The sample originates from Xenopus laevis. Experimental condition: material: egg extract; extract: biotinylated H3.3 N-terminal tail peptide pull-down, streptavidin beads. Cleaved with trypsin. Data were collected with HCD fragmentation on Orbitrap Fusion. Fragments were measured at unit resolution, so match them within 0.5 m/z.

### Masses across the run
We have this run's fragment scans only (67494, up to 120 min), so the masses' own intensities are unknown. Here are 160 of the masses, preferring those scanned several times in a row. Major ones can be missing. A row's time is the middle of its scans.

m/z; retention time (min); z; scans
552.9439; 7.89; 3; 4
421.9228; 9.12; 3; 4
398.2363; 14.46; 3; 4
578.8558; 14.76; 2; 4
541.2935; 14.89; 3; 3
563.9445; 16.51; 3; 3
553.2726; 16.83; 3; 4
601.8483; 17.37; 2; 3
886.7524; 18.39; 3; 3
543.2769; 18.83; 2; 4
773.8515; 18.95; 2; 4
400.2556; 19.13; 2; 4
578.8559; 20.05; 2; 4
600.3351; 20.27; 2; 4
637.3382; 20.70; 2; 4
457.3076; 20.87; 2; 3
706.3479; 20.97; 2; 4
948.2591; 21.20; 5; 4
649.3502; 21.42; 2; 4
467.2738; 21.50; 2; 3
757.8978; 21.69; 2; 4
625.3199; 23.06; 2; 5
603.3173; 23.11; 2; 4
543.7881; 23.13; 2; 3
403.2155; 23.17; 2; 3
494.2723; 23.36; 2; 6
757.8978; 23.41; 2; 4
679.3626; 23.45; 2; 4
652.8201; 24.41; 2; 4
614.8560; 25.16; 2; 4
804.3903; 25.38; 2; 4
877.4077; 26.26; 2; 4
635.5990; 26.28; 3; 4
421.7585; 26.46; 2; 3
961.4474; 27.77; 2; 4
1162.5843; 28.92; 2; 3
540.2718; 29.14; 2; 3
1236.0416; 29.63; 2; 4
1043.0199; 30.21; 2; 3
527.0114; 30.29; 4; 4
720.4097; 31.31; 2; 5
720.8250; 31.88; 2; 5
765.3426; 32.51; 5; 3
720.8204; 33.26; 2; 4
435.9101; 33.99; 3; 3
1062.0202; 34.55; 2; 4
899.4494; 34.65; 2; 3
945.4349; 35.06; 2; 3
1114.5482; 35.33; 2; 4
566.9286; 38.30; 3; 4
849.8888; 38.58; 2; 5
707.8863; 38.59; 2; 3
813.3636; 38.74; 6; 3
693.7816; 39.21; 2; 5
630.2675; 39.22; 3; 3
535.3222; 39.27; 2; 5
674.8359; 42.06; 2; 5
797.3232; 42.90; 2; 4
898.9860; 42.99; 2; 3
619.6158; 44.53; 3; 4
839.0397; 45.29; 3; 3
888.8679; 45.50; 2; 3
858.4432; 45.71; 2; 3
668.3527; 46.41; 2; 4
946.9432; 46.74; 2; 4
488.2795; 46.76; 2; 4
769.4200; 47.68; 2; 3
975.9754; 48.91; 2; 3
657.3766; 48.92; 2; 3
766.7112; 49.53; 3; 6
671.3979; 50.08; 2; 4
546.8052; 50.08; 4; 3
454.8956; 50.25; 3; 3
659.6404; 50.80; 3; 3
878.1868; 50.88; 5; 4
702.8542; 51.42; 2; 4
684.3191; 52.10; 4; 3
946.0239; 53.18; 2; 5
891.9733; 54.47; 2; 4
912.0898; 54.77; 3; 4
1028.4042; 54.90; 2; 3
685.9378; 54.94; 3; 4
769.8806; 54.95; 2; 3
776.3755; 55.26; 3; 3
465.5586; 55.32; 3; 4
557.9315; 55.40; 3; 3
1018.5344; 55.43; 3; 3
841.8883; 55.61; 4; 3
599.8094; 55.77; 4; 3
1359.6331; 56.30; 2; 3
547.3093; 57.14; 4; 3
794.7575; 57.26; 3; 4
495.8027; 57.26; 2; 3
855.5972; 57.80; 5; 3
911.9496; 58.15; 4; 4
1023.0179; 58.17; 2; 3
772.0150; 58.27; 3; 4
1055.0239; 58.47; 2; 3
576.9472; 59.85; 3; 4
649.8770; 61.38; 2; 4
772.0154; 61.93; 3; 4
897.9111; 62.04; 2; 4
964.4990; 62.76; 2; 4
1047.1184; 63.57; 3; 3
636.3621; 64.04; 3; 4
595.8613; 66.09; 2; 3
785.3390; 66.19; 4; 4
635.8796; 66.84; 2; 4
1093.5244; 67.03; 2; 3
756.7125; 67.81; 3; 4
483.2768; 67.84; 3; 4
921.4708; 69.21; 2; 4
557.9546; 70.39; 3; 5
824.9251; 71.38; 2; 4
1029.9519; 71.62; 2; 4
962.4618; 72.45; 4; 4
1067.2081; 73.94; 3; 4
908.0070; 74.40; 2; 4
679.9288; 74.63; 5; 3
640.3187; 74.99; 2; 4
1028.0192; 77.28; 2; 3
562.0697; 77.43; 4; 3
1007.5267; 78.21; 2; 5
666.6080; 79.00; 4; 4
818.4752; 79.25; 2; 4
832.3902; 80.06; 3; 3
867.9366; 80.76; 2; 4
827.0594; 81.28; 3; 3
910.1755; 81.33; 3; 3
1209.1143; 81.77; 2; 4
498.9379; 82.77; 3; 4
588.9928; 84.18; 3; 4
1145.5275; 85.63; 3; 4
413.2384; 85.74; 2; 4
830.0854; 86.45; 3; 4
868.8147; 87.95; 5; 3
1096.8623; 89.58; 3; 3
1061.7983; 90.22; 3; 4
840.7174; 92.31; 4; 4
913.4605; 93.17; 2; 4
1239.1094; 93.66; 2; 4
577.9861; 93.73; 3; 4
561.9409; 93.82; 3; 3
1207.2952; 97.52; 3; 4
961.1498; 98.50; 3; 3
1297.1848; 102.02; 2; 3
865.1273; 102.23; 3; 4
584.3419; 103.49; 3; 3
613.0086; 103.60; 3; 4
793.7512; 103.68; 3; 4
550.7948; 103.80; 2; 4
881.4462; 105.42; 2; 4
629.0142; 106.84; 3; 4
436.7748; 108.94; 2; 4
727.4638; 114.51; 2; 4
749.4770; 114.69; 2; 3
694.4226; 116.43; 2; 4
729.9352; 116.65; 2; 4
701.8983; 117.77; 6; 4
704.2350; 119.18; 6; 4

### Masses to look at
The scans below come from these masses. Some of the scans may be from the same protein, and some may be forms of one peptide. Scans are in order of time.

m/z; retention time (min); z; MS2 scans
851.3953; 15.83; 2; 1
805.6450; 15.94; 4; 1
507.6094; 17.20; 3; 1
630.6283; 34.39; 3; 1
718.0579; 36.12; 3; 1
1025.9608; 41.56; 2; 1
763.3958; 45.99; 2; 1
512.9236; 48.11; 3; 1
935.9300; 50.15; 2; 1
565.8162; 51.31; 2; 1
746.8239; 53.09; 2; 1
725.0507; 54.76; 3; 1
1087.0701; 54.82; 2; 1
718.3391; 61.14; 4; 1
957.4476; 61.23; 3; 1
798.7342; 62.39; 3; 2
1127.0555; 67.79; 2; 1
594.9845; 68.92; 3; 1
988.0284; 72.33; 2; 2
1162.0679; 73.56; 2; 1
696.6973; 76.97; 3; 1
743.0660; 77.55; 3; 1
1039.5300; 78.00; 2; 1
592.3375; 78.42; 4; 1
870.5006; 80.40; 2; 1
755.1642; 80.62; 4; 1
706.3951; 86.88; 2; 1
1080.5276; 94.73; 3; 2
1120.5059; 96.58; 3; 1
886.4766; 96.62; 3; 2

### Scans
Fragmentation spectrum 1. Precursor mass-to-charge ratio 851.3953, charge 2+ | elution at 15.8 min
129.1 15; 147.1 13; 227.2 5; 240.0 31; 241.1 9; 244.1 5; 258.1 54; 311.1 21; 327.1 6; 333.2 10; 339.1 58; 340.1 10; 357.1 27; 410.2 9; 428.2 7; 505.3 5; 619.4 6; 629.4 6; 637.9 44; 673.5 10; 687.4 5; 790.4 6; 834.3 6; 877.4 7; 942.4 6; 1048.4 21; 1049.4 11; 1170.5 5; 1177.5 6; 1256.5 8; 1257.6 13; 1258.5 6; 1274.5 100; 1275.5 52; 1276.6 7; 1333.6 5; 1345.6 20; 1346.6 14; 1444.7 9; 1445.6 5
Candidates, best first:
1. EQVAPEGNSGNNTAWK | firm, 99%
Protein: Ubiquitin-like domain-containing protein (XELAEV_18041690mg, A0A974H5N2)
Ion assignments:
129.1 y1-H2O
147.1 y1
240.0 b2-H2O
258.1 b2
333.2 y2
339.1 b3-H2O
357.1 b3
410.2 b4-H2O
428.2 b4
505.3 y4
619.4 y5
637.9 y12²⁺
673.5 y13²⁺
790.4 y7
877.4 y8
1048.4 y10
1049.4 y10 M+1
1177.5 y11
1256.5 y12-H2O
1257.6 y12-NH3
1258.5 y12-NH3 M+1
1274.5 y12
1275.5 y12 M+1
1345.6 y13
1346.6 y13 M+1
1444.7 y14
1445.6 y14 M+1

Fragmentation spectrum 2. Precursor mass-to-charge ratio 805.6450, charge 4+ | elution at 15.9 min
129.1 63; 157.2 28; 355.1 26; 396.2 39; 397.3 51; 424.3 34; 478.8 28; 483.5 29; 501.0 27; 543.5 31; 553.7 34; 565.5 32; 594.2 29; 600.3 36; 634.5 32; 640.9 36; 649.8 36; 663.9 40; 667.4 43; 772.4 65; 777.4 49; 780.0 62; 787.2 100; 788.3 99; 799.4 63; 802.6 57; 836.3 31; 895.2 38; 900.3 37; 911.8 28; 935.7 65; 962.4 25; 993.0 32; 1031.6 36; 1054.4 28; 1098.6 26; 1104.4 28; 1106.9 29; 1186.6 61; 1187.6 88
Candidates, best first: unidentified

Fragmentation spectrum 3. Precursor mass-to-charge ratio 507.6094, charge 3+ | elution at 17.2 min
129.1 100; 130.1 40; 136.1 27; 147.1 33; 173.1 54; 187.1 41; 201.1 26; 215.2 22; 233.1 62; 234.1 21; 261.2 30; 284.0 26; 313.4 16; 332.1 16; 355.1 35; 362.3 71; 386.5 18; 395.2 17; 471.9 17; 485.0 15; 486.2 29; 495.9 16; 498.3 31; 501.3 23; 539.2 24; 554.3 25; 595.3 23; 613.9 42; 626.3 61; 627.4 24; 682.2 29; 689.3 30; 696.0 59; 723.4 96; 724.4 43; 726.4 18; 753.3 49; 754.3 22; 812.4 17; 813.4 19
Candidates, best first:
1. LTVEPDAAPPERPK with an M+1 precursor | firm, 99%
Protein: Carboxypeptidase D (XELAEV_18011668mg, A0A974HXZ7)
Ion assignments:
129.1 y1-H2O
147.1 y1
187.1 a2
215.2 b2
362.3 y6²⁺
501.3 prec-H2O³⁺
539.2 y10²⁺
626.3 y5
627.4 y5 M+1
723.4 y6
724.4 y6 M+1
726.4 b7

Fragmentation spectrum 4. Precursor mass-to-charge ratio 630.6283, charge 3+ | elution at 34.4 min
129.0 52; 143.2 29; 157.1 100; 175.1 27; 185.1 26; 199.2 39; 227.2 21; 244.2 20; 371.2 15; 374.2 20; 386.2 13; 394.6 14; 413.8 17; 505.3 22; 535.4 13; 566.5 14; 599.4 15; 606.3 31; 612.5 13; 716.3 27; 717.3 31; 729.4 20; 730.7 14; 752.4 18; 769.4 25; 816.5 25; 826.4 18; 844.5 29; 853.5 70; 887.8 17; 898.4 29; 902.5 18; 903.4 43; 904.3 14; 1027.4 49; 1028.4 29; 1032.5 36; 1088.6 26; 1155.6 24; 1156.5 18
Candidates, best first:
1. AIDSSNFKEEYTMAQR | firm, 99%
Protein: PCI domain-containing protein 2 (pcid2, Q5FWP8)
Ion assignments:
157.1 a2 or y1-H2O
175.1 y1
185.1 b2
374.2 y3
386.2 y9³⁺
505.3 y4
606.3 y5
717.3 b7-H2O
752.4 y12²⁺
769.4 y6
844.5 y14-H2O²⁺
853.5 y14²⁺
898.4 y7
1027.4 y8
1028.4 y8 M+1
1155.6 y9
1156.5 y9 M+1

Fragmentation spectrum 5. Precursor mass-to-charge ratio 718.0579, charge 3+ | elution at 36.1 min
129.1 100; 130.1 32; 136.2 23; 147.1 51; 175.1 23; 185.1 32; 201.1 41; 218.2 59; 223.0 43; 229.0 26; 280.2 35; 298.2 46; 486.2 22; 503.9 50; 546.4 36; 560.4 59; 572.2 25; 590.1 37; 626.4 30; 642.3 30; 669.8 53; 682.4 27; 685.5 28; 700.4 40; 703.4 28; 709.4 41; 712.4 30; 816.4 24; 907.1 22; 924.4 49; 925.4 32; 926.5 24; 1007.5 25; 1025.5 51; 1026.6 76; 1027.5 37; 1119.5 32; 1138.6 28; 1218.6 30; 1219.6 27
Candidates, best first:
1. VELKDQSKPTPLILDDQGR | good, 90%
Protein: U4/U6 small nuclear ribonucleoprotein Prp3 (prpf3.S, A0A8J1LLJ6)
Ion assignments:
175.1 y1
201.1 a2
229.0 b2
572.2 y5-H2O
590.1 y5
642.3 y17³⁺
703.4 y6
712.4 prec-H2O³⁺
816.4 y7
1007.5 b9-H2O
1025.5 b9
1026.6 y9
1027.5 y9 M+1

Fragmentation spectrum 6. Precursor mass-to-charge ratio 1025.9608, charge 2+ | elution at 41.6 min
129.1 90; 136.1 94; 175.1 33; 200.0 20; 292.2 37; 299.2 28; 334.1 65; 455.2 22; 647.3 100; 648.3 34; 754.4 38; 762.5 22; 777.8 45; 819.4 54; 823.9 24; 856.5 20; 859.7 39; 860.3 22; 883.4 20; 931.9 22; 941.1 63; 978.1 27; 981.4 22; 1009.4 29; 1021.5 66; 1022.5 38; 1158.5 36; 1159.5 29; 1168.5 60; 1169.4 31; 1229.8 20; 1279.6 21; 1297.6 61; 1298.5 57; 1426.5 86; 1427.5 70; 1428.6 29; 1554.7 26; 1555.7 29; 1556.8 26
Candidates, best first:
1. AVYYKEEFSDGDGWTQR | firm, 99%
Protein: Calreticulin (calr.L, Q7ZWU8)
Ion assignments:
136.1 imm. Y
175.1 y1
334.1 b3
647.3 y5
648.3 y5 M+1
754.4 b6
762.5 y6
777.8 y13²⁺
819.4 y7
859.7 y14²⁺
883.4 b7
931.9 y15-H2O²⁺
941.1 y15²⁺
981.4 y16-H2O²⁺
1021.5 y9
1022.5 y9 M+1
1168.5 y10
1169.4 y10 M+1
1279.6 y11-H2O
1297.6 y11
1298.5 y11 M+1
1426.5 y12
1427.5 y12 M+1
1554.7 y13
1555.7 y13 M+1

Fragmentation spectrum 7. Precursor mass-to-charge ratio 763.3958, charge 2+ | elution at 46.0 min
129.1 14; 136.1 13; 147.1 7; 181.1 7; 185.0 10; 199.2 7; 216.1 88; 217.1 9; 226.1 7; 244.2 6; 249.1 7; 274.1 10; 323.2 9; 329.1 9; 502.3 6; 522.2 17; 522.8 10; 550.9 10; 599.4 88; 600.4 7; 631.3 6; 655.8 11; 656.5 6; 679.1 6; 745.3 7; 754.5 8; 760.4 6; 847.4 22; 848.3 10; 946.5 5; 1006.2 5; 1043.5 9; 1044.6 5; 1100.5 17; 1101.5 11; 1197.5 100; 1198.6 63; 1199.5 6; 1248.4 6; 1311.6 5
Candidates, best first:
1. SQIPGPVSEEVEVR | firm, 99%
Protein: Ankyrin repeat and zinc finger domain-containing protein 1 isoform X1 (ankzf1.L, A0A1L8EVK1)
Ion assignments:
199.2 b2-NH3
216.1 b2
274.1 y2
329.1 b3
502.3 y4
522.2 y9²⁺
550.9 y10²⁺
599.4 y11²⁺
631.3 y5
655.8 y12²⁺
754.5 prec-H2O²⁺
760.4 y6
847.4 y7
848.3 y7 M+1
946.5 y8
1043.5 y9
1044.6 y9 M+1
1100.5 y10
1101.5 y10 M+1
1197.5 y11
1198.6 y11 M+1

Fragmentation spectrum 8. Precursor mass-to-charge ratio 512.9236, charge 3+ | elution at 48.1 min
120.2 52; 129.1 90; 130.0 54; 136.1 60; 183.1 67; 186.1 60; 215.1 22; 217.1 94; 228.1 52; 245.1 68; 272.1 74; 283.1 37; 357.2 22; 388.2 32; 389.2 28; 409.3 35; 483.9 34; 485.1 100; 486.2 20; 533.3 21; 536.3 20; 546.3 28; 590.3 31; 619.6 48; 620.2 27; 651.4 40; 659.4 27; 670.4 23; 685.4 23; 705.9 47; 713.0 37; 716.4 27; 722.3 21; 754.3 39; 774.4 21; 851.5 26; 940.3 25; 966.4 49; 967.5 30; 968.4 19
Candidates, best first:
1. DEINVDSLDFNKK | firm, 99%
Protein: Serine/threonine-protein phosphatase 2A 55 kDa regulatory subunit B delta isoform (ppp2r2d, Q7ZX64)
Ion assignments:
120.2 imm. F
129.1 y1-H2O
217.1 a2
245.1 b2
483.9 y8²⁺
533.3 y9²⁺
536.3 y4
590.3 y10²⁺
651.4 y5
851.5 y7
966.4 y8
967.5 y8 M+1

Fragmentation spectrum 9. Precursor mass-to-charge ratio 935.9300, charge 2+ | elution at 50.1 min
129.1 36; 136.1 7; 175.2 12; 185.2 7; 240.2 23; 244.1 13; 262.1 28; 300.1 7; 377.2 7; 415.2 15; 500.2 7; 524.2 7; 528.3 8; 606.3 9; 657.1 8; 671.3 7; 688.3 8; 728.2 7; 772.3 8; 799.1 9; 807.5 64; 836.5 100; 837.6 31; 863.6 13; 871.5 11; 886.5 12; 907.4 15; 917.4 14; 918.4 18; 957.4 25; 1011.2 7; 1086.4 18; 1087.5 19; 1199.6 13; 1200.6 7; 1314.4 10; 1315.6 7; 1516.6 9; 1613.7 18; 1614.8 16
Candidates, best first:
1. EKPSDDLEANTFFDSR | firm, 99%
Protein: U4/U6 small nuclear ribonucleoprotein Prp3 (prpf3.S, A0A8J1LLJ6)
Ion assignments:
175.2 y1
240.2 b2-H2O
244.1 y2-H2O
262.1 y2
377.2 y3
524.2 y4
671.3 y5
772.3 y6
807.5 y14²⁺
871.5 y15²⁺
886.5 y7
957.4 y8
1086.4 y9
1199.6 y10
1314.4 y11
1315.6 y11 M+1
1516.6 y13
1613.7 y14
1614.8 y14 M+1

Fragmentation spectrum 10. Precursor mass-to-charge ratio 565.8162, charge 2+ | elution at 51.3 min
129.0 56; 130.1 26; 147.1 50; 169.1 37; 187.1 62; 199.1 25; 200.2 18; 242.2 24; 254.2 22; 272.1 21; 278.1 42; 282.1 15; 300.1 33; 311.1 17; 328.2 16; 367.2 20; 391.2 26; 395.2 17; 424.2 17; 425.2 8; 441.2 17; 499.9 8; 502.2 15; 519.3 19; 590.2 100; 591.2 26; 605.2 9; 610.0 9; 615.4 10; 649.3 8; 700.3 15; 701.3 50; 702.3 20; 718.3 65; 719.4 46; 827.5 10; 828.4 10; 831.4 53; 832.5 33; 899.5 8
Candidates, best first:
1. EGLLQAQLMK | firm, 99%
Protein: Phenylalanine--tRNA ligase alpha subunit A (farsa-a, Q6AZG6)
Ion assignments:
129.0 y1-H2O
147.1 y1
169.1 b2-H2O
187.1 b2
272.1 a3
278.1 y2
282.1 b3-H2O
300.1 b3
391.2 y3
395.2 b4-H2O
502.2 y4-NH3
519.3 y4
590.2 y5
591.2 y5 M+1
700.3 y6-H2O
701.3 y6-NH3
702.3 y6-NH3 M+1
718.3 y6
831.4 y7
832.5 y7 M+1

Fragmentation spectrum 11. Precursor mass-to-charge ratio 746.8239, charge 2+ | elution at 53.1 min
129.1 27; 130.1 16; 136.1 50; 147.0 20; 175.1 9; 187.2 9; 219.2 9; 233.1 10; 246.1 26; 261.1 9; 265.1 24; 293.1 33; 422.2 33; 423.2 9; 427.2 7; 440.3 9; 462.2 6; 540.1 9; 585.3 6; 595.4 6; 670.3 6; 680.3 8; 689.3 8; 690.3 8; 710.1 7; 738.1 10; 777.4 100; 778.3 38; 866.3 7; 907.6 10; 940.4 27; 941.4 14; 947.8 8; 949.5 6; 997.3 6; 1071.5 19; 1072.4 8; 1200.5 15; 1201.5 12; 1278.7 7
Candidates, best first:
1. YEEMYPAFTDAR | firm, 99%
Protein: a variant or close relative of NSF attachment protein beta S homeolog isoform X1 (napb.S, A0A8J0TEW1)
Ion assignments:
175.1 y1
246.1 y2
265.1 a2
293.1 b2
422.2 b3
423.2 b3 M+1
462.2 y4
680.3 y6
738.1 prec-H2O²⁺
777.4 y7
778.3 y7 M+1
866.3 b7-H2O
940.4 y8
941.4 y8 M+1
1071.5 y9
1072.4 y9 M+1
1200.5 y10
1201.5 y10 M+1

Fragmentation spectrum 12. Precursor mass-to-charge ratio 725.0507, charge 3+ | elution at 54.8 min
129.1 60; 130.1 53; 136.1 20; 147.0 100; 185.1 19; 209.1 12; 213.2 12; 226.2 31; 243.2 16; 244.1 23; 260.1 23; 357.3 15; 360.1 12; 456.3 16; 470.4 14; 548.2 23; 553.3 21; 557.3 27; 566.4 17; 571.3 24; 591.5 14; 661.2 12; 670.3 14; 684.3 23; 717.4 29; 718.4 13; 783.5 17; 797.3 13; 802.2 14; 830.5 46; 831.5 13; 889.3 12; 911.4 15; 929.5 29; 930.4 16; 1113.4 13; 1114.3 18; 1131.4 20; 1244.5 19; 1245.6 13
Candidates, best first:
1. NKPSGTETNDSLVLDKLTLQ | good, 90%
Protein: Transcription factor IIIA (gtf3a, A2VD71)
Ion assignments:
129.1 y1-H2O
147.0 y1
226.2 b2-NH3
260.1 y2
557.3 a6 or b11-H2O²⁺
566.4 b11²⁺
717.4 y6
718.4 y6 M+1
797.3 b8-H2O
830.5 y7
831.5 y7 M+1
911.4 b9-H2O
929.5 y8 or b9
1131.4 b11
1244.5 b12
1245.6 b12 M+1

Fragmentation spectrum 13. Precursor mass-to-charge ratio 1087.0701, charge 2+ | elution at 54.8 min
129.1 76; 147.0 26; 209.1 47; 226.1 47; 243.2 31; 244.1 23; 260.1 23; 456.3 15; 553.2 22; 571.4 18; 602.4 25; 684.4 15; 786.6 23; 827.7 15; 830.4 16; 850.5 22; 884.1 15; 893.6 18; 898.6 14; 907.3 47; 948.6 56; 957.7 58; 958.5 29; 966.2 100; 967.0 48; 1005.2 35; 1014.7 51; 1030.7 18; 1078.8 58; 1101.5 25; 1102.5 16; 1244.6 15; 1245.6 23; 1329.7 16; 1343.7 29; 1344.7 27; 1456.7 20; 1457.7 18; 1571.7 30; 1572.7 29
The same neutral mass as scan 12, at another charge and at about the same time. Recurring here: that scan's b12, y1, y2 and y7.
Candidates, best first:
1. NKPSGTETNDSLVLDKLTLQ | good, 90%
Protein: Transcription factor IIIA (gtf3a, A2VD71)
Ion assignments:
129.1 y1-H2O
147.0 y1
226.1 b2-NH3
243.2 b2
260.1 y2
456.3 y4-H2O or a5
602.4 y5
786.6 b15²⁺ or y14-NH3²⁺
830.4 y7
850.5 b16²⁺
907.3 b17²⁺
957.7 b18²⁺
966.2 y18²⁺
1244.6 b12
1343.7 b13
1344.7 b13 M+1
1456.7 b14
1457.7 b14 M+1
1571.7 b15
1572.7 b15 M+1

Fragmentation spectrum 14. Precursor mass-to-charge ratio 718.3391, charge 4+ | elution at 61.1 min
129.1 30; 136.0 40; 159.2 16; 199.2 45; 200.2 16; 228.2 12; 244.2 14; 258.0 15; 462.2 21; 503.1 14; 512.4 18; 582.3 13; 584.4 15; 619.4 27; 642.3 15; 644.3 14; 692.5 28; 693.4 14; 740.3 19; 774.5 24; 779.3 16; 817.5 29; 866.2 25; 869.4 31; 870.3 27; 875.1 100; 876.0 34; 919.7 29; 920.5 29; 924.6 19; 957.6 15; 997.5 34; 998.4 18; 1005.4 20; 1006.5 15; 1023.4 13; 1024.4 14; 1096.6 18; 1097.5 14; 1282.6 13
Candidates, best first:
1. LLDAHEEQSVDSYTDAVKEYDSISR | firm, 99%
Protein: NSF attachment protein beta S homeolog isoform X1 (napb.S, A0A8J0TEW1)
Ion assignments:
136.0 imm. Y
199.2 a2
244.2 y2-H2O
462.2 y4
512.4 b9²⁺
584.4 y10²⁺
619.4 b11²⁺
642.3 y11²⁺
692.5 y12²⁺
740.3 y6
817.5 y14²⁺
869.4 y7
875.1 y15²⁺
924.6 y16²⁺
997.5 y8
998.4 y8 M+1
1005.4 b9-H2O
1023.4 b9
1096.6 y9 or y19²⁺
1282.6 y11

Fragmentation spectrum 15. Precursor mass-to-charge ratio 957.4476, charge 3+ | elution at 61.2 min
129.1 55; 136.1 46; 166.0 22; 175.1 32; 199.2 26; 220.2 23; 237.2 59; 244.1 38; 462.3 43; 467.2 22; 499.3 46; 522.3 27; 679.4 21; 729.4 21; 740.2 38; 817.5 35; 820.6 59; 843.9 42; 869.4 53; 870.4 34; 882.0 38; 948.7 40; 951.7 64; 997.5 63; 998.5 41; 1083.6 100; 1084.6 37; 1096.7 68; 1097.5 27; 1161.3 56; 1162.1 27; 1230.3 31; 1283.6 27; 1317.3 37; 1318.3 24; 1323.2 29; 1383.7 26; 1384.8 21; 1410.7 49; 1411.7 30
The same neutral mass as scan 14, in a different charge state and at about the same time. Shared peaks include that scan's y4, y6, y7, y8 and y14²⁺.
Candidates, best first:
1. LLDAHEEQSVDSYTDAVKEYDSISR | good, 90%
Protein: NSF attachment protein beta S homeolog isoform X1 (napb.S, A0A8J0TEW1)
Ion assignments:
136.1 imm. Y
175.1 y1
199.2 a2
462.3 y4
499.3 y8²⁺
522.3 a5
679.4 b6
740.2 y6
817.5 y14²⁺
869.4 y7
870.4 y7 M+1
882.0 y23³⁺
951.7 prec-H2O³⁺
997.5 y8
998.5 y8 M+1
1096.7 y19²⁺ or y9
1161.3 y20²⁺
1383.7 y12
1384.8 y12 M+1

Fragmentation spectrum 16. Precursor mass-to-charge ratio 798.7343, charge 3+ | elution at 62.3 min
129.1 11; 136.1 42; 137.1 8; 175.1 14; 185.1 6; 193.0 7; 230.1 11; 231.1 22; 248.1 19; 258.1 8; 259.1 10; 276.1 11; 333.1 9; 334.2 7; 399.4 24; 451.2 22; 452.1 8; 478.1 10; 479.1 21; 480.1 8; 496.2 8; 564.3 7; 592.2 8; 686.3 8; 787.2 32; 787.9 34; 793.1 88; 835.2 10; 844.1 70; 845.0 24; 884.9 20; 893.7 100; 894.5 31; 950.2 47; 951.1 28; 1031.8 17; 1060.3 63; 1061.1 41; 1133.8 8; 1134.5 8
Candidates, best first:
1. QFGYIVLTTSAGIMDHEEARR | firm, 99%
Protein: Small ribosomal subunit protein uS8 (XELAEV_18047520mg, A0A974BV97)
Ion assignments:
136.1 imm. Y
175.1 y1
248.1 a2
258.1 b2-H2O
259.1 b2-NH3
276.1 b2
333.1 b3
399.4 y6²⁺ or y10-H2O³⁺
478.1 b4-H2O
479.1 b4-NH3
480.1 b4-NH3 M+1
496.2 b4
592.2 b5-NH3
686.3 y12²⁺
787.2 y14²⁺
793.1 prec-H2O³⁺
844.1 y15²⁺
884.9 y16-NH3²⁺ or y16-H2O²⁺
893.7 y16²⁺
950.2 y17²⁺
1031.8 y18²⁺
1060.3 y19²⁺
1133.8 y20²⁺

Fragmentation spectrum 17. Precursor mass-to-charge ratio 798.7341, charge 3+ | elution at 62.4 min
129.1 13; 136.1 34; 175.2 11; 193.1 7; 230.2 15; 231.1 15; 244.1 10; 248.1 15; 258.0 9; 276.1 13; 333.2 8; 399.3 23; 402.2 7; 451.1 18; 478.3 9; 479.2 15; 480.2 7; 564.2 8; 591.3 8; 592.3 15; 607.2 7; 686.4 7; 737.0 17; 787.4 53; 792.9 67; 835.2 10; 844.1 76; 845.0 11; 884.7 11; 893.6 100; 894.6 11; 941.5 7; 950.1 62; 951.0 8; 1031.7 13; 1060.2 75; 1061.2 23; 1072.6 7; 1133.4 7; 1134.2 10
The same precursor as scan 16 and at about the same time. Shared peaks include that scan's y12²⁺, y14²⁺, y15²⁺, y16²⁺, y17²⁺, y18²⁺, y19²⁺ and y20²⁺.
Candidates, best first:
1. QFGYIVLTTSAGIMDHEEARR | firm, 99%
Protein: Small ribosomal subunit protein uS8 (XELAEV_18047520mg, A0A974BV97)
Ion assignments:
136.1 imm. Y
175.2 y1
248.1 a2
276.1 b2
333.2 b3
399.3 y6²⁺ or y10-H2O³⁺
402.2 y3
478.3 b4-H2O
479.2 b4-NH3
480.2 b4-NH3 M+1
591.3 b5-H2O or b11²⁺
592.3 b5-NH3
607.2 y10²⁺
686.4 y12²⁺
737.0 y13²⁺
787.4 y14²⁺
792.9 prec-H2O³⁺
835.2 y15-H2O²⁺
844.1 y15²⁺
884.7 y16-H2O²⁺
893.6 y16²⁺
950.1 y17²⁺
1031.7 y18²⁺
1060.2 y19²⁺
1133.4 y20²⁺

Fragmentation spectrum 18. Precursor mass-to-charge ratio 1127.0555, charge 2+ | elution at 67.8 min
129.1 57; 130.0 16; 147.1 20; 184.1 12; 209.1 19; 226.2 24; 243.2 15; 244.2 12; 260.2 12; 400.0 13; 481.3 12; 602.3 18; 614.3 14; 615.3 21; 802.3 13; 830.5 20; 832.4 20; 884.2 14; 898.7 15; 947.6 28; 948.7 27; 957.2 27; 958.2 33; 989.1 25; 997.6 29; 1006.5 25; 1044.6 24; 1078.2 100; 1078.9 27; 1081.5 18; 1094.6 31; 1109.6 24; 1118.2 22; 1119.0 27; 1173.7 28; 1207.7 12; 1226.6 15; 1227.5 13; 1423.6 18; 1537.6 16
Candidates, best first:
1. NKPSGTETNDS[Phospho]LVLDKLTLQ | tentative, 50%
2. NKPS[Phospho]GTETNDSLVLDKLTLQ | speculative, 15%
3. NKPSGT[Phospho]ETNDSLVLDKLTLQ | speculative, 10%
4. NKPSGTET[Phospho]NDSLVLDKLTLQ | speculative, 10%
Protein: Transcription factor IIIA (gtf3a, A2VD71)
Ion assignments (first sequence):
129.1 y1-H2O
147.1 y1
226.2 b2-NH3
243.2 b2
260.2 y2
602.3 y5
830.5 y7
957.2 y18-H3PO4²⁺ or y17²⁺
1044.6 b10
1078.2 prec-H3PO4²⁺
1118.2 prec-H2O²⁺
1226.6 b12-H3PO4 or y11-H3PO4
1423.6 b13

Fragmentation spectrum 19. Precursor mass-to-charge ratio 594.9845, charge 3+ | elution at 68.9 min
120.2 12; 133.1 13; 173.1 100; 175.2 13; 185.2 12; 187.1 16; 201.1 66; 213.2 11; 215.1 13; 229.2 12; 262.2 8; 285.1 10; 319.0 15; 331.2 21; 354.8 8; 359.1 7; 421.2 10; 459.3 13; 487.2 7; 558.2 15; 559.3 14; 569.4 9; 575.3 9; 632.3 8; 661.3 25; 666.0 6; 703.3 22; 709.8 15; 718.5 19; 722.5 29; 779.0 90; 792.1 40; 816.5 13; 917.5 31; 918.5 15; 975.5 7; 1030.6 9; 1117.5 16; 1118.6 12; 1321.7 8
Candidates, best first:
1. SIFNGFSITIKEDGVR | firm, 99%
Protein: Solute carrier family 25 member 3 (slc25a3.S, A0A974D971)
Ion assignments:
120.2 imm. F
173.1 a2
175.2 y1
201.1 b2
331.2 y3
459.3 y8²⁺
558.2 y5-NH3
575.3 y5
661.3 y12²⁺
666.0 b6
703.3 y6
709.8 y13-NH3²⁺ or y13-H2O²⁺
792.1 y14²⁺
816.5 y7
917.5 y8
918.5 y8 M+1
1030.6 y9
1117.5 y10
1118.6 y10 M+1
1321.7 y12

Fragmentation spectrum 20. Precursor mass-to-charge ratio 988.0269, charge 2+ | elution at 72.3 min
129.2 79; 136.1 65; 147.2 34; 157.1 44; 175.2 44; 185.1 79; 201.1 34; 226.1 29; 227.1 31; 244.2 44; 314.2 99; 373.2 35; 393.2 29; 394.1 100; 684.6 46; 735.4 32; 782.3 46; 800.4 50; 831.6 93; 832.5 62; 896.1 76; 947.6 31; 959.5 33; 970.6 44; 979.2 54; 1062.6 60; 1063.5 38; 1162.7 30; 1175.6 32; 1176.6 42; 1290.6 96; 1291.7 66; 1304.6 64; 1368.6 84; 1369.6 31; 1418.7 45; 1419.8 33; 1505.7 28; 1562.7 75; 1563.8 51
Candidates, best first:
1. AIEVGSKDIDDVNIIAFR | firm, 99%
Protein: NODAL modulator 3 L homeolog isoform X1 (nomo3.L, A0A1L8EXK5)
Ion assignments:
157.1 a2
175.2 y1
185.1 b2
314.2 b3
393.2 y3
735.4 b14²⁺
782.3 b8-H2O or y14²⁺
800.4 b8
831.6 y15²⁺
896.1 y16²⁺
947.6 y8
979.2 prec-H2O²⁺
1062.6 y9
1063.5 y9 M+1
1175.6 y10
1290.6 y11
1291.7 y11 M+1
1418.7 y12
1419.8 y12 M+1
1505.7 y13
1562.7 y14
1563.8 y14 M+1

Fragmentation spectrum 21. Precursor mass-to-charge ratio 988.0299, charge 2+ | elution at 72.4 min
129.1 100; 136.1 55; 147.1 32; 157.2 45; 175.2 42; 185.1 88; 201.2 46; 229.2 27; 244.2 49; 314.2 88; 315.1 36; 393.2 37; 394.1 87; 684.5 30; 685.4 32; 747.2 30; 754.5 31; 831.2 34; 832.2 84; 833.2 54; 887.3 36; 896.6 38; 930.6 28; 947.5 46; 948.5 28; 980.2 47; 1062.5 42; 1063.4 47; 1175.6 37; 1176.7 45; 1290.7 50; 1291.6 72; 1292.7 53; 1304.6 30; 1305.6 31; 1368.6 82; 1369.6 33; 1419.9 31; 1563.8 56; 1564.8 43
The same precursor as scan 20 and at about the same time. Shared peaks include scan 20's b2, b3, y1, y3, y8, y9, y10 and y11.
Candidates, best first:
1. AIEVGSKDIDDVNIIAFR | firm, 99%
Protein: NODAL modulator 3 L homeolog isoform X1 (nomo3.L, A0A1L8EXK5)
Ion assignments:
157.2 a2 or y1-H2O
175.2 y1
185.1 b2
314.2 b3
393.2 y3
685.4 b7
930.6 y8-NH3
947.5 y8
948.5 y8 M+1
1062.5 y9
1175.6 y10
1290.7 y11

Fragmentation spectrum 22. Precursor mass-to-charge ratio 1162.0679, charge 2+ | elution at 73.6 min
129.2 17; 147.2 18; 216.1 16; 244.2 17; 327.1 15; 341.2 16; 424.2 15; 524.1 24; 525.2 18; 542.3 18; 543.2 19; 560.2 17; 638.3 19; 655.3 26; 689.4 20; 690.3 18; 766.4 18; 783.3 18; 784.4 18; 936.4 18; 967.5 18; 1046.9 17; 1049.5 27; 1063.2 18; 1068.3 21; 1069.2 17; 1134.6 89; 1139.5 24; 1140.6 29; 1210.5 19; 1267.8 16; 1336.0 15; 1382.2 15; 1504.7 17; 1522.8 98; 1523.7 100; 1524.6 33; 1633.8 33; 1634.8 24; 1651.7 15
Candidates, best first:
1. SSIGNTIQPSQAATFMNDAIEK | good, 90%
Protein: U4/U6 small nuclear ribonucleoprotein Prp3 (prpf3.S, A0A8J1LLJ6)
Ion assignments:
129.2 y1-H2O
147.2 y1 or a2
327.1 b4-H2O
542.3 b6-H2O
543.2 b6-NH3
560.2 b6
655.3 b7-H2O
689.4 y6
783.3 b8-H2O
784.4 b8-NH3
967.5 y8 or b10-H2O
1139.5 y10
1210.5 y11
1504.7 y14-H2O
1522.8 y14
1523.7 y14 M+1
1633.8 y15-NH3

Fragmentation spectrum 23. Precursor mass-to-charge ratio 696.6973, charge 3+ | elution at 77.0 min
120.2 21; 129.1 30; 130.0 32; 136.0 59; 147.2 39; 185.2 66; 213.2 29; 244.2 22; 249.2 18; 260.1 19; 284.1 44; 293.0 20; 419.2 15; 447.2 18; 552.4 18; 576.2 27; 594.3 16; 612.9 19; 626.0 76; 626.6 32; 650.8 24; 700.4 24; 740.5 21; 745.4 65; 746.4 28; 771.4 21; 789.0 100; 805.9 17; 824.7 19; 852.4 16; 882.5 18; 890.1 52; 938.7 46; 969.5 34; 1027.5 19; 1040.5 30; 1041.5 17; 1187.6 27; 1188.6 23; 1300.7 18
Candidates, best first:
1. VLPGEYEIFASHPTWTLK | firm, 99%
Protein: NODAL modulator 3 L homeolog isoform X1 (nomo3.L, A0A1L8EXK5)
Ion assignments:
120.2 imm. F
129.1 y1-H2O
130.0 y1-NH3
136.0 imm. Y
147.2 y1
185.2 a2
213.2 b2
260.1 y2
594.3 y10²⁺
626.0 y16³⁺
650.8 y11²⁺
745.4 y6
746.4 y6 M+1
771.4 b14²⁺
852.4 y14-H2O²⁺
882.5 y7
890.1 y15²⁺
938.7 y16²⁺
969.5 y8
1040.5 y9
1041.5 y9 M+1
1187.6 y10
1188.6 y10 M+1
1300.7 y11

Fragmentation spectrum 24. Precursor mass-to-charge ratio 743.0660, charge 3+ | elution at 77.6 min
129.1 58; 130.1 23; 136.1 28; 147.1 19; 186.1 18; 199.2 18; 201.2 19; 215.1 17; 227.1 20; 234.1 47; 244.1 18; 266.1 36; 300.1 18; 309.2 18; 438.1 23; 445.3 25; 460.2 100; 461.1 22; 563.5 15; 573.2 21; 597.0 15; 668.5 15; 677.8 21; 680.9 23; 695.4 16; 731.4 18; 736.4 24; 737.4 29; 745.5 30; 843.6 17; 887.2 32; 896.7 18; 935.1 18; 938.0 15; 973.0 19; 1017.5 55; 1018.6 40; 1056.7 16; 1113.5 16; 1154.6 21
Candidates, best first:
1. QGPATSLAFSLHPTVFIPESK | firm, 99%
Protein: Carboxypeptidase D (XELAEV_18011668mg, A0A974HXZ7)
Ion assignments:
129.1 y1-H2O
147.1 y1
186.1 b2
234.1 y2
266.1 b3-NH3
438.1 b5-NH3
460.2 y4
461.1 y4 M+1
573.2 y5
677.8 y12²⁺
737.4 prec-H2O³⁺
745.5 b15-H2O²⁺
843.6 y15²⁺
887.2 y16²⁺
973.0 y18²⁺
1017.5 y9
1018.6 y9 M+1
1154.6 y10

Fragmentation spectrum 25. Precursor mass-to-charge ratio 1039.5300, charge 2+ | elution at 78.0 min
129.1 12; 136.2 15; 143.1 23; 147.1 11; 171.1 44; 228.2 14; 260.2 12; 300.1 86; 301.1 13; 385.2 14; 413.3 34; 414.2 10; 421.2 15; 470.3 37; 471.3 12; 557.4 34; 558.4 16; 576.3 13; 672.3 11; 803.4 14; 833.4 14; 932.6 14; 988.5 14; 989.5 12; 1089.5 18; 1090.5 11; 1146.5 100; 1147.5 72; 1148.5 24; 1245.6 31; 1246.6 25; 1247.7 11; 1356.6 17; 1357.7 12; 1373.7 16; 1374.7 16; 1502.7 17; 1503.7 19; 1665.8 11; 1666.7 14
Candidates, best first:
1. AVEIYEQVGTNAMDSPLLK | firm, 99%
Protein: NSF attachment protein beta S homeolog isoform X1 (napb.S, A0A8J0TEW1)
Ion assignments:
129.1 y1-H2O
136.2 imm. Y
143.1 a2
147.1 y1
171.1 b2
260.2 y2
300.1 b3
385.2 a4
413.3 b4
414.2 b4 M+1
470.3 y4
471.3 y4 M+1
557.4 y5
576.3 b5
672.3 y6
803.4 y7
833.4 b7
932.6 b8
988.5 y9
1089.5 y10
1146.5 y11
1147.5 y11 M+1
1245.6 y12
1246.6 y12 M+1
1356.6 y13-NH3
1357.7 y13-NH3 M+1
1373.7 y13
1374.7 y13 M+1
1502.7 y14
1503.7 b14-H2O
1665.8 y15
1666.7 y15 M+1

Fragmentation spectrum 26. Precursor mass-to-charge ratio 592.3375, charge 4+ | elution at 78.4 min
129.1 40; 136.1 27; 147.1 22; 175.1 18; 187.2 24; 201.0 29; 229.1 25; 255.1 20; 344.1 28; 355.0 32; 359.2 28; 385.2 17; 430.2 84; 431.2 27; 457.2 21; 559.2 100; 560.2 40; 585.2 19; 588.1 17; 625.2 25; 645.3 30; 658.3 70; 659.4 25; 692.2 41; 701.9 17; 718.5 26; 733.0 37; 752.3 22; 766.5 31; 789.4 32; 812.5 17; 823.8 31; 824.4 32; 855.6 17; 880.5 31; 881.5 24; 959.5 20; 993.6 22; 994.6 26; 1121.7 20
Candidates, best first:
1. ITSLRVPILKPMDLMVEASPR | firm, 99%
Protein: Serine/threonine-protein phosphatase 2A 55 kDa regulatory subunit B delta isoform (ppp2r2d, Q7ZX64)
Ion assignments:
175.1 y1
187.2 a2
255.1 y2-NH3
359.2 y3
430.2 y4
431.2 y4 M+1
559.2 y5
560.2 y5 M+1
588.1 prec-H2O⁴⁺
658.3 y6
659.4 y6 M+1
733.0 b13²⁺
789.4 y7
880.5 b8
993.6 b9
1121.7 b10

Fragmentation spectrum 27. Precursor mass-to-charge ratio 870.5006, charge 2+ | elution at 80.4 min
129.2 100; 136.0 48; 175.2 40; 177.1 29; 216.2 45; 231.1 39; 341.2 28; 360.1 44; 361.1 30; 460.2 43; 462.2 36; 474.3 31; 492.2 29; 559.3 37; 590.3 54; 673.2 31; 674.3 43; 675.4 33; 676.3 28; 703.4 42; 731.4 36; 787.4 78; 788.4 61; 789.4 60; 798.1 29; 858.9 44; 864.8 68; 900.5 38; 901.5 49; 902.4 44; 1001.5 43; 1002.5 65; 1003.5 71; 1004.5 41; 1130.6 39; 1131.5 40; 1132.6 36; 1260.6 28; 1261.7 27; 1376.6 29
Candidates, best first:
1. ISKYTDVLKQYGILV | tentative, 60%
Protein: Large ribosomal subunit protein uL13 (rpl13a.L, Q7ZY48), if the peptide is right
Ion assignments:
136.0 imm. Y
231.1 y2
474.3 b4-H2O
492.2 b4
674.3 y6-H2O

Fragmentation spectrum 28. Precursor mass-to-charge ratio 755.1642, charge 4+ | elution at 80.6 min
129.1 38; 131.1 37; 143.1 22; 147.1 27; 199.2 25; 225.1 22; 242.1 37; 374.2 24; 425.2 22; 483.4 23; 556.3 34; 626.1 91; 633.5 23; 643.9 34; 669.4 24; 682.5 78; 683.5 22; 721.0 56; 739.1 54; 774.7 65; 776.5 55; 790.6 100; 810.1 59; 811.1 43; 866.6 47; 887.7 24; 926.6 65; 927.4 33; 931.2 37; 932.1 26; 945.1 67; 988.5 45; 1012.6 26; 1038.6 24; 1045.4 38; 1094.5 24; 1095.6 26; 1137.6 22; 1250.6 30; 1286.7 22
Candidates, best first:
1. LQDGGSKGVDSLELAALLGVEHQQVVGAVK | good, 90%
Protein: Phenylalanine--tRNA ligase alpha subunit A (farsa-a, Q6AZG6)
Ion assignments:
129.1 y1-H2O
147.1 y1
225.1 b2-NH3
242.1 b2
374.2 y4
483.4 y9²⁺
626.1 y12²⁺
643.9 b13²⁺
669.4 b7-NH3
682.5 y13²⁺ or y7-H2O
739.1 y14²⁺
774.7 y15²⁺
810.1 y16²⁺
866.6 y17²⁺
931.2 y18²⁺
1094.5 y10
1095.6 b22²⁺
1250.6 y12
1286.7 b13

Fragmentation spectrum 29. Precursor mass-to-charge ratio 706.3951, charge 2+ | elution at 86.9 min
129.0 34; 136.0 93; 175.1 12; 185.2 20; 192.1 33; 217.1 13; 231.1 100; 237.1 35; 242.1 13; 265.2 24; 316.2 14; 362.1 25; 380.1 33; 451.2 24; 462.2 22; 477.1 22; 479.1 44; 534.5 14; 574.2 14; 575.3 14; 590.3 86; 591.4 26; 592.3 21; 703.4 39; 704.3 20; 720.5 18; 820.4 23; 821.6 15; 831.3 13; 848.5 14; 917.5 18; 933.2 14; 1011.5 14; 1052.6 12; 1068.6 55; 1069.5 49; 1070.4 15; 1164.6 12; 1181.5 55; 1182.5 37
Candidates, best first:
1. YTDVLKQYGILV | firm, 99%
Protein: Large ribosomal subunit protein uL13 (rpl13a.L, Q7ZY48)
Ion assignments:
231.1 y2
237.1 a2
265.2 b2
362.1 b3-H2O
380.1 b3
451.2 a4
479.1 b4
574.2 b5-H2O
720.5 b6
820.4 y7
821.6 y7 M+1
831.3 b7-NH3
848.5 b7
1011.5 b8
1068.6 b9
1164.6 b10-NH3
1181.5 b10
1182.5 b10 M+1

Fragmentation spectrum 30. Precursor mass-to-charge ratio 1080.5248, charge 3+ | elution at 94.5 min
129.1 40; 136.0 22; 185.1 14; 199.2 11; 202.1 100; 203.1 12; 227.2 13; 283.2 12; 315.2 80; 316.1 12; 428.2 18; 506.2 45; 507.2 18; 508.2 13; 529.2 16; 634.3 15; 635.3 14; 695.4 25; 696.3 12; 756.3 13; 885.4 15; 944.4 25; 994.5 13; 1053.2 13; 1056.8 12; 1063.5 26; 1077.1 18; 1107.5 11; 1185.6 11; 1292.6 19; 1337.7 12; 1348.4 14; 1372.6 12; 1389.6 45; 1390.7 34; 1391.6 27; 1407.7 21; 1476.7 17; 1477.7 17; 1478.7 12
Candidates, best first:
1. SNLLTQENGMLTFSNLSPGQYYFKPMMK | good, 90%
Protein: NODAL modulator 3 L homeolog isoform X1 (nomo3.L, A0A1L8EXK5)
Ion assignments:
129.1 y1-H2O
136.0 imm. Y
202.1 b2
315.2 b3
428.2 b4
506.2 y4
507.2 y4 M+1
529.2 b5
634.3 y5
695.4 y11²⁺
944.4 y7
1107.5 y8
1292.6 y10
1372.6 y11-NH3
1389.6 y11
1390.7 y11 M+1
1476.7 y12
1477.7 y12 M+1

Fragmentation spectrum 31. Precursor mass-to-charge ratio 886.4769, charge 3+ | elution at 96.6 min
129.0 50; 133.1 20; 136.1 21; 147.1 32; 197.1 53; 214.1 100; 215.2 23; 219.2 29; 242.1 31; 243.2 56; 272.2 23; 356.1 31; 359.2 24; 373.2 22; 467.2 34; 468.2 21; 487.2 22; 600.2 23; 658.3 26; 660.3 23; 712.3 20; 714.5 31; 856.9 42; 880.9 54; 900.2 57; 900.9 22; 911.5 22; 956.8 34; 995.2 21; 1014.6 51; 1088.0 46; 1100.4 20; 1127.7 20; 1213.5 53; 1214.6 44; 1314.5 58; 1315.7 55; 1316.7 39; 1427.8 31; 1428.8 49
Candidates, best first:
1. QINQFDLSGNIITSSEHLSTLLVK | firm, 99%
Protein: NODAL modulator 3 L homeolog isoform X1 (nomo3.L, A0A1L8EXK5)
Ion assignments:
129.0 y1-H2O
147.1 y1
214.1 a2
242.1 b2
356.1 b3
359.2 y3
467.2 b4-NH3
658.3 y12²⁺
660.3 y6
714.5 y13²⁺
856.9 y16²⁺
900.2 y17²⁺
956.8 y18²⁺
1014.6 y19²⁺
1088.0 y20²⁺
1100.4 b10-NH3
1213.5 y11
1214.6 y11 M+1
1427.8 y13

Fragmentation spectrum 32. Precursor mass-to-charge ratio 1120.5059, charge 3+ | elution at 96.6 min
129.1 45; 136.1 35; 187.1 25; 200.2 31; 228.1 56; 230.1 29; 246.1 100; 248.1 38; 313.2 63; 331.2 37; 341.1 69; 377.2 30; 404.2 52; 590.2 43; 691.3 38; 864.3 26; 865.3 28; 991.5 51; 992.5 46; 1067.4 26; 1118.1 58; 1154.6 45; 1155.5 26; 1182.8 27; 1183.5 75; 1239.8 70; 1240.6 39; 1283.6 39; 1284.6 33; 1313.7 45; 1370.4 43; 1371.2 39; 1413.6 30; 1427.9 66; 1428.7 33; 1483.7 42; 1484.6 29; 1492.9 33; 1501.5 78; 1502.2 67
Candidates, best first:
1. SGTIFDNFLMTNDEKYAEEYGNETWGVTK | firm, 99%
Protein: Calreticulin (calr.L, Q7ZWU8)
Ion assignments:
129.1 y1-H2O
136.1 imm. Y
228.1 b3-H2O
230.1 y2-H2O
246.1 b3
248.1 y2
341.1 b4-H2O
404.2 y4
590.2 y5
691.3 y6
864.3 b8-H2O
865.3 b8-NH3
991.5 y9
1067.4 y18²⁺
1154.6 y10
1155.5 y10 M+1
1182.8 y20²⁺
1239.8 y21²⁺
1283.6 y11
1284.6 y11 M+1
1370.4 y23²⁺
1427.9 y24²⁺
1483.7 y13
1484.6 y13 M+1
1501.5 y25²⁺

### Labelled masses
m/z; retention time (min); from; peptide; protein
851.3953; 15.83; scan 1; EQVAPEGNSGNNTAWK; Ubiquitin-like domain-containing protein (A0A974H5N2)
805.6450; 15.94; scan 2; unlabelled; -
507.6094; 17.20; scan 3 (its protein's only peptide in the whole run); LTVEPDAAPPERPK with an M+1 precursor; Carboxypeptidase D (A0A974HXZ7) (rests on one peptide)
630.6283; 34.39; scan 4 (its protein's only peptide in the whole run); AIDSSNFKEEYTMAQR; pcid2 (rests on one peptide)
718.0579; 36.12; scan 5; VELKDQSKPTPLILDDQGR; prpf3.S
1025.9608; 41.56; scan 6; AVYYKEEFSDGDGWTQR; calr.L
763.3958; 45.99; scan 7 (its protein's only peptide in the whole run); SQIPGPVSEEVEVR; ankzf1.L (rests on one peptide)
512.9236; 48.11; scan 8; DEINVDSLDFNKK; ppp2r2d
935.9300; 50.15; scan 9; EKPSDDLEANTFFDSR; prpf3.S
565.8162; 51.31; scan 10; EGLLQAQLMK; farsa-a
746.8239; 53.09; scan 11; YEEMYPAFTDAR; a variant or close relative of napb.S
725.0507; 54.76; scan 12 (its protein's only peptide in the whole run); NKPSGTETNDSLVLDKLTLQ; gtf3a (rests on one peptide)
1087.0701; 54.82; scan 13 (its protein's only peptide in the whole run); NKPSGTETNDSLVLDKLTLQ; gtf3a (rests on one peptide)
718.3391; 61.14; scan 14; LLDAHEEQSVDSYTDAVKEYDSISR; napb.S
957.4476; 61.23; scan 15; LLDAHEEQSVDSYTDAVKEYDSISR; napb.S
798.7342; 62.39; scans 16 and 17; QFGYIVLTTSAGIMDHEEARR; Small ribosomal subunit protein uS8 (A0A974BV97)
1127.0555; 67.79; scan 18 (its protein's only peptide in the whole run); NKPSGTETNDS[Phospho]LVLDKLTLQ (site uncertain); gtf3a (rests on one peptide)
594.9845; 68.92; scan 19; SIFNGFSITIKEDGVR; slc25a3.S
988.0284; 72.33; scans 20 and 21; AIEVGSKDIDDVNIIAFR; nomo3.L
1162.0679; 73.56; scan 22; SSIGNTIQPSQAATFMNDAIEK; prpf3.S
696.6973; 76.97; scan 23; VLPGEYEIFASHPTWTLK; nomo3.L
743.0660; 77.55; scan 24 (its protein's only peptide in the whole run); QGPATSLAFSLHPTVFIPESK; Carboxypeptidase D (A0A974HXZ7) (rests on one peptide)
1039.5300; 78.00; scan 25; AVEIYEQVGTNAMDSPLLK; napb.S
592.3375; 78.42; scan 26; ITSLRVPILKPMDLMVEASPR; ppp2r2d
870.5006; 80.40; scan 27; ISKYTDVLKQYGILV (uncertain); rpl13a.L, if the peptide is right
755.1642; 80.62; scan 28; LQDGGSKGVDSLELAALLGVEHQQVVGAVK; farsa-a
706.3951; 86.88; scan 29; YTDVLKQYGILV; rpl13a.L
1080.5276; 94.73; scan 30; SNLLTQENGMLTFSNLSPGQYYFKPMMK; nomo3.L
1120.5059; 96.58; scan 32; SGTIFDNFLMTNDEKYAEEYGNETWGVTK; calr.L
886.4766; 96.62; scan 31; QINQFDLSGNIITSSEHLSTLLVK; nomo3.L

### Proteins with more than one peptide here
- Scans 3 and 24: 2 peptides of Carboxypeptidase D (XELAEV_18011668mg, A0A974HXZ7). These scans cover residues 79-92 and 404-424 of its 1340 residues.
- Scans 5, 9 and 22: 3 peptides of U4/U6 small nuclear ribonucleoprotein Prp3 (prpf3.S, A0A8J1LLJ6). These scans cover residues 178-199, 242-260 and 296-311 of its 681 residues.
- Scans 6 and 32: 2 peptides of Calreticulin (calr.L, Q7ZWU8). These scans cover residues 21-37 and 324-352 of its 413 residues.
- Scans 8 and 26: 2 peptides of Serine/threonine-protein phosphatase 2A 55 kDa regulatory subunit B delta isoform (ppp2r2d, Q7ZX64). These scans cover residues 149-169 and 406-418 of its 447 residues.
- Scans 10 and 28: 2 peptides of Phenylalanine--tRNA ligase alpha subunit A (farsa-a, Q6AZG6). These scans cover residues 14-43 and 88-97 of its 498 residues.
- Scans 11, 14, 15 and 25: 3 peptides of NSF attachment protein beta S homeolog isoform X1 (napb.S, A0A8J0TEW1) or of its close relatives.
- Scans 20, 21, 23, 30 and 31: 4 peptides of NODAL modulator 3 L homeolog isoform X1 (nomo3.L, A0A1L8EXK5). These scans cover residues 163-180, 889-916 and 1020-1061 of its 1207 residues.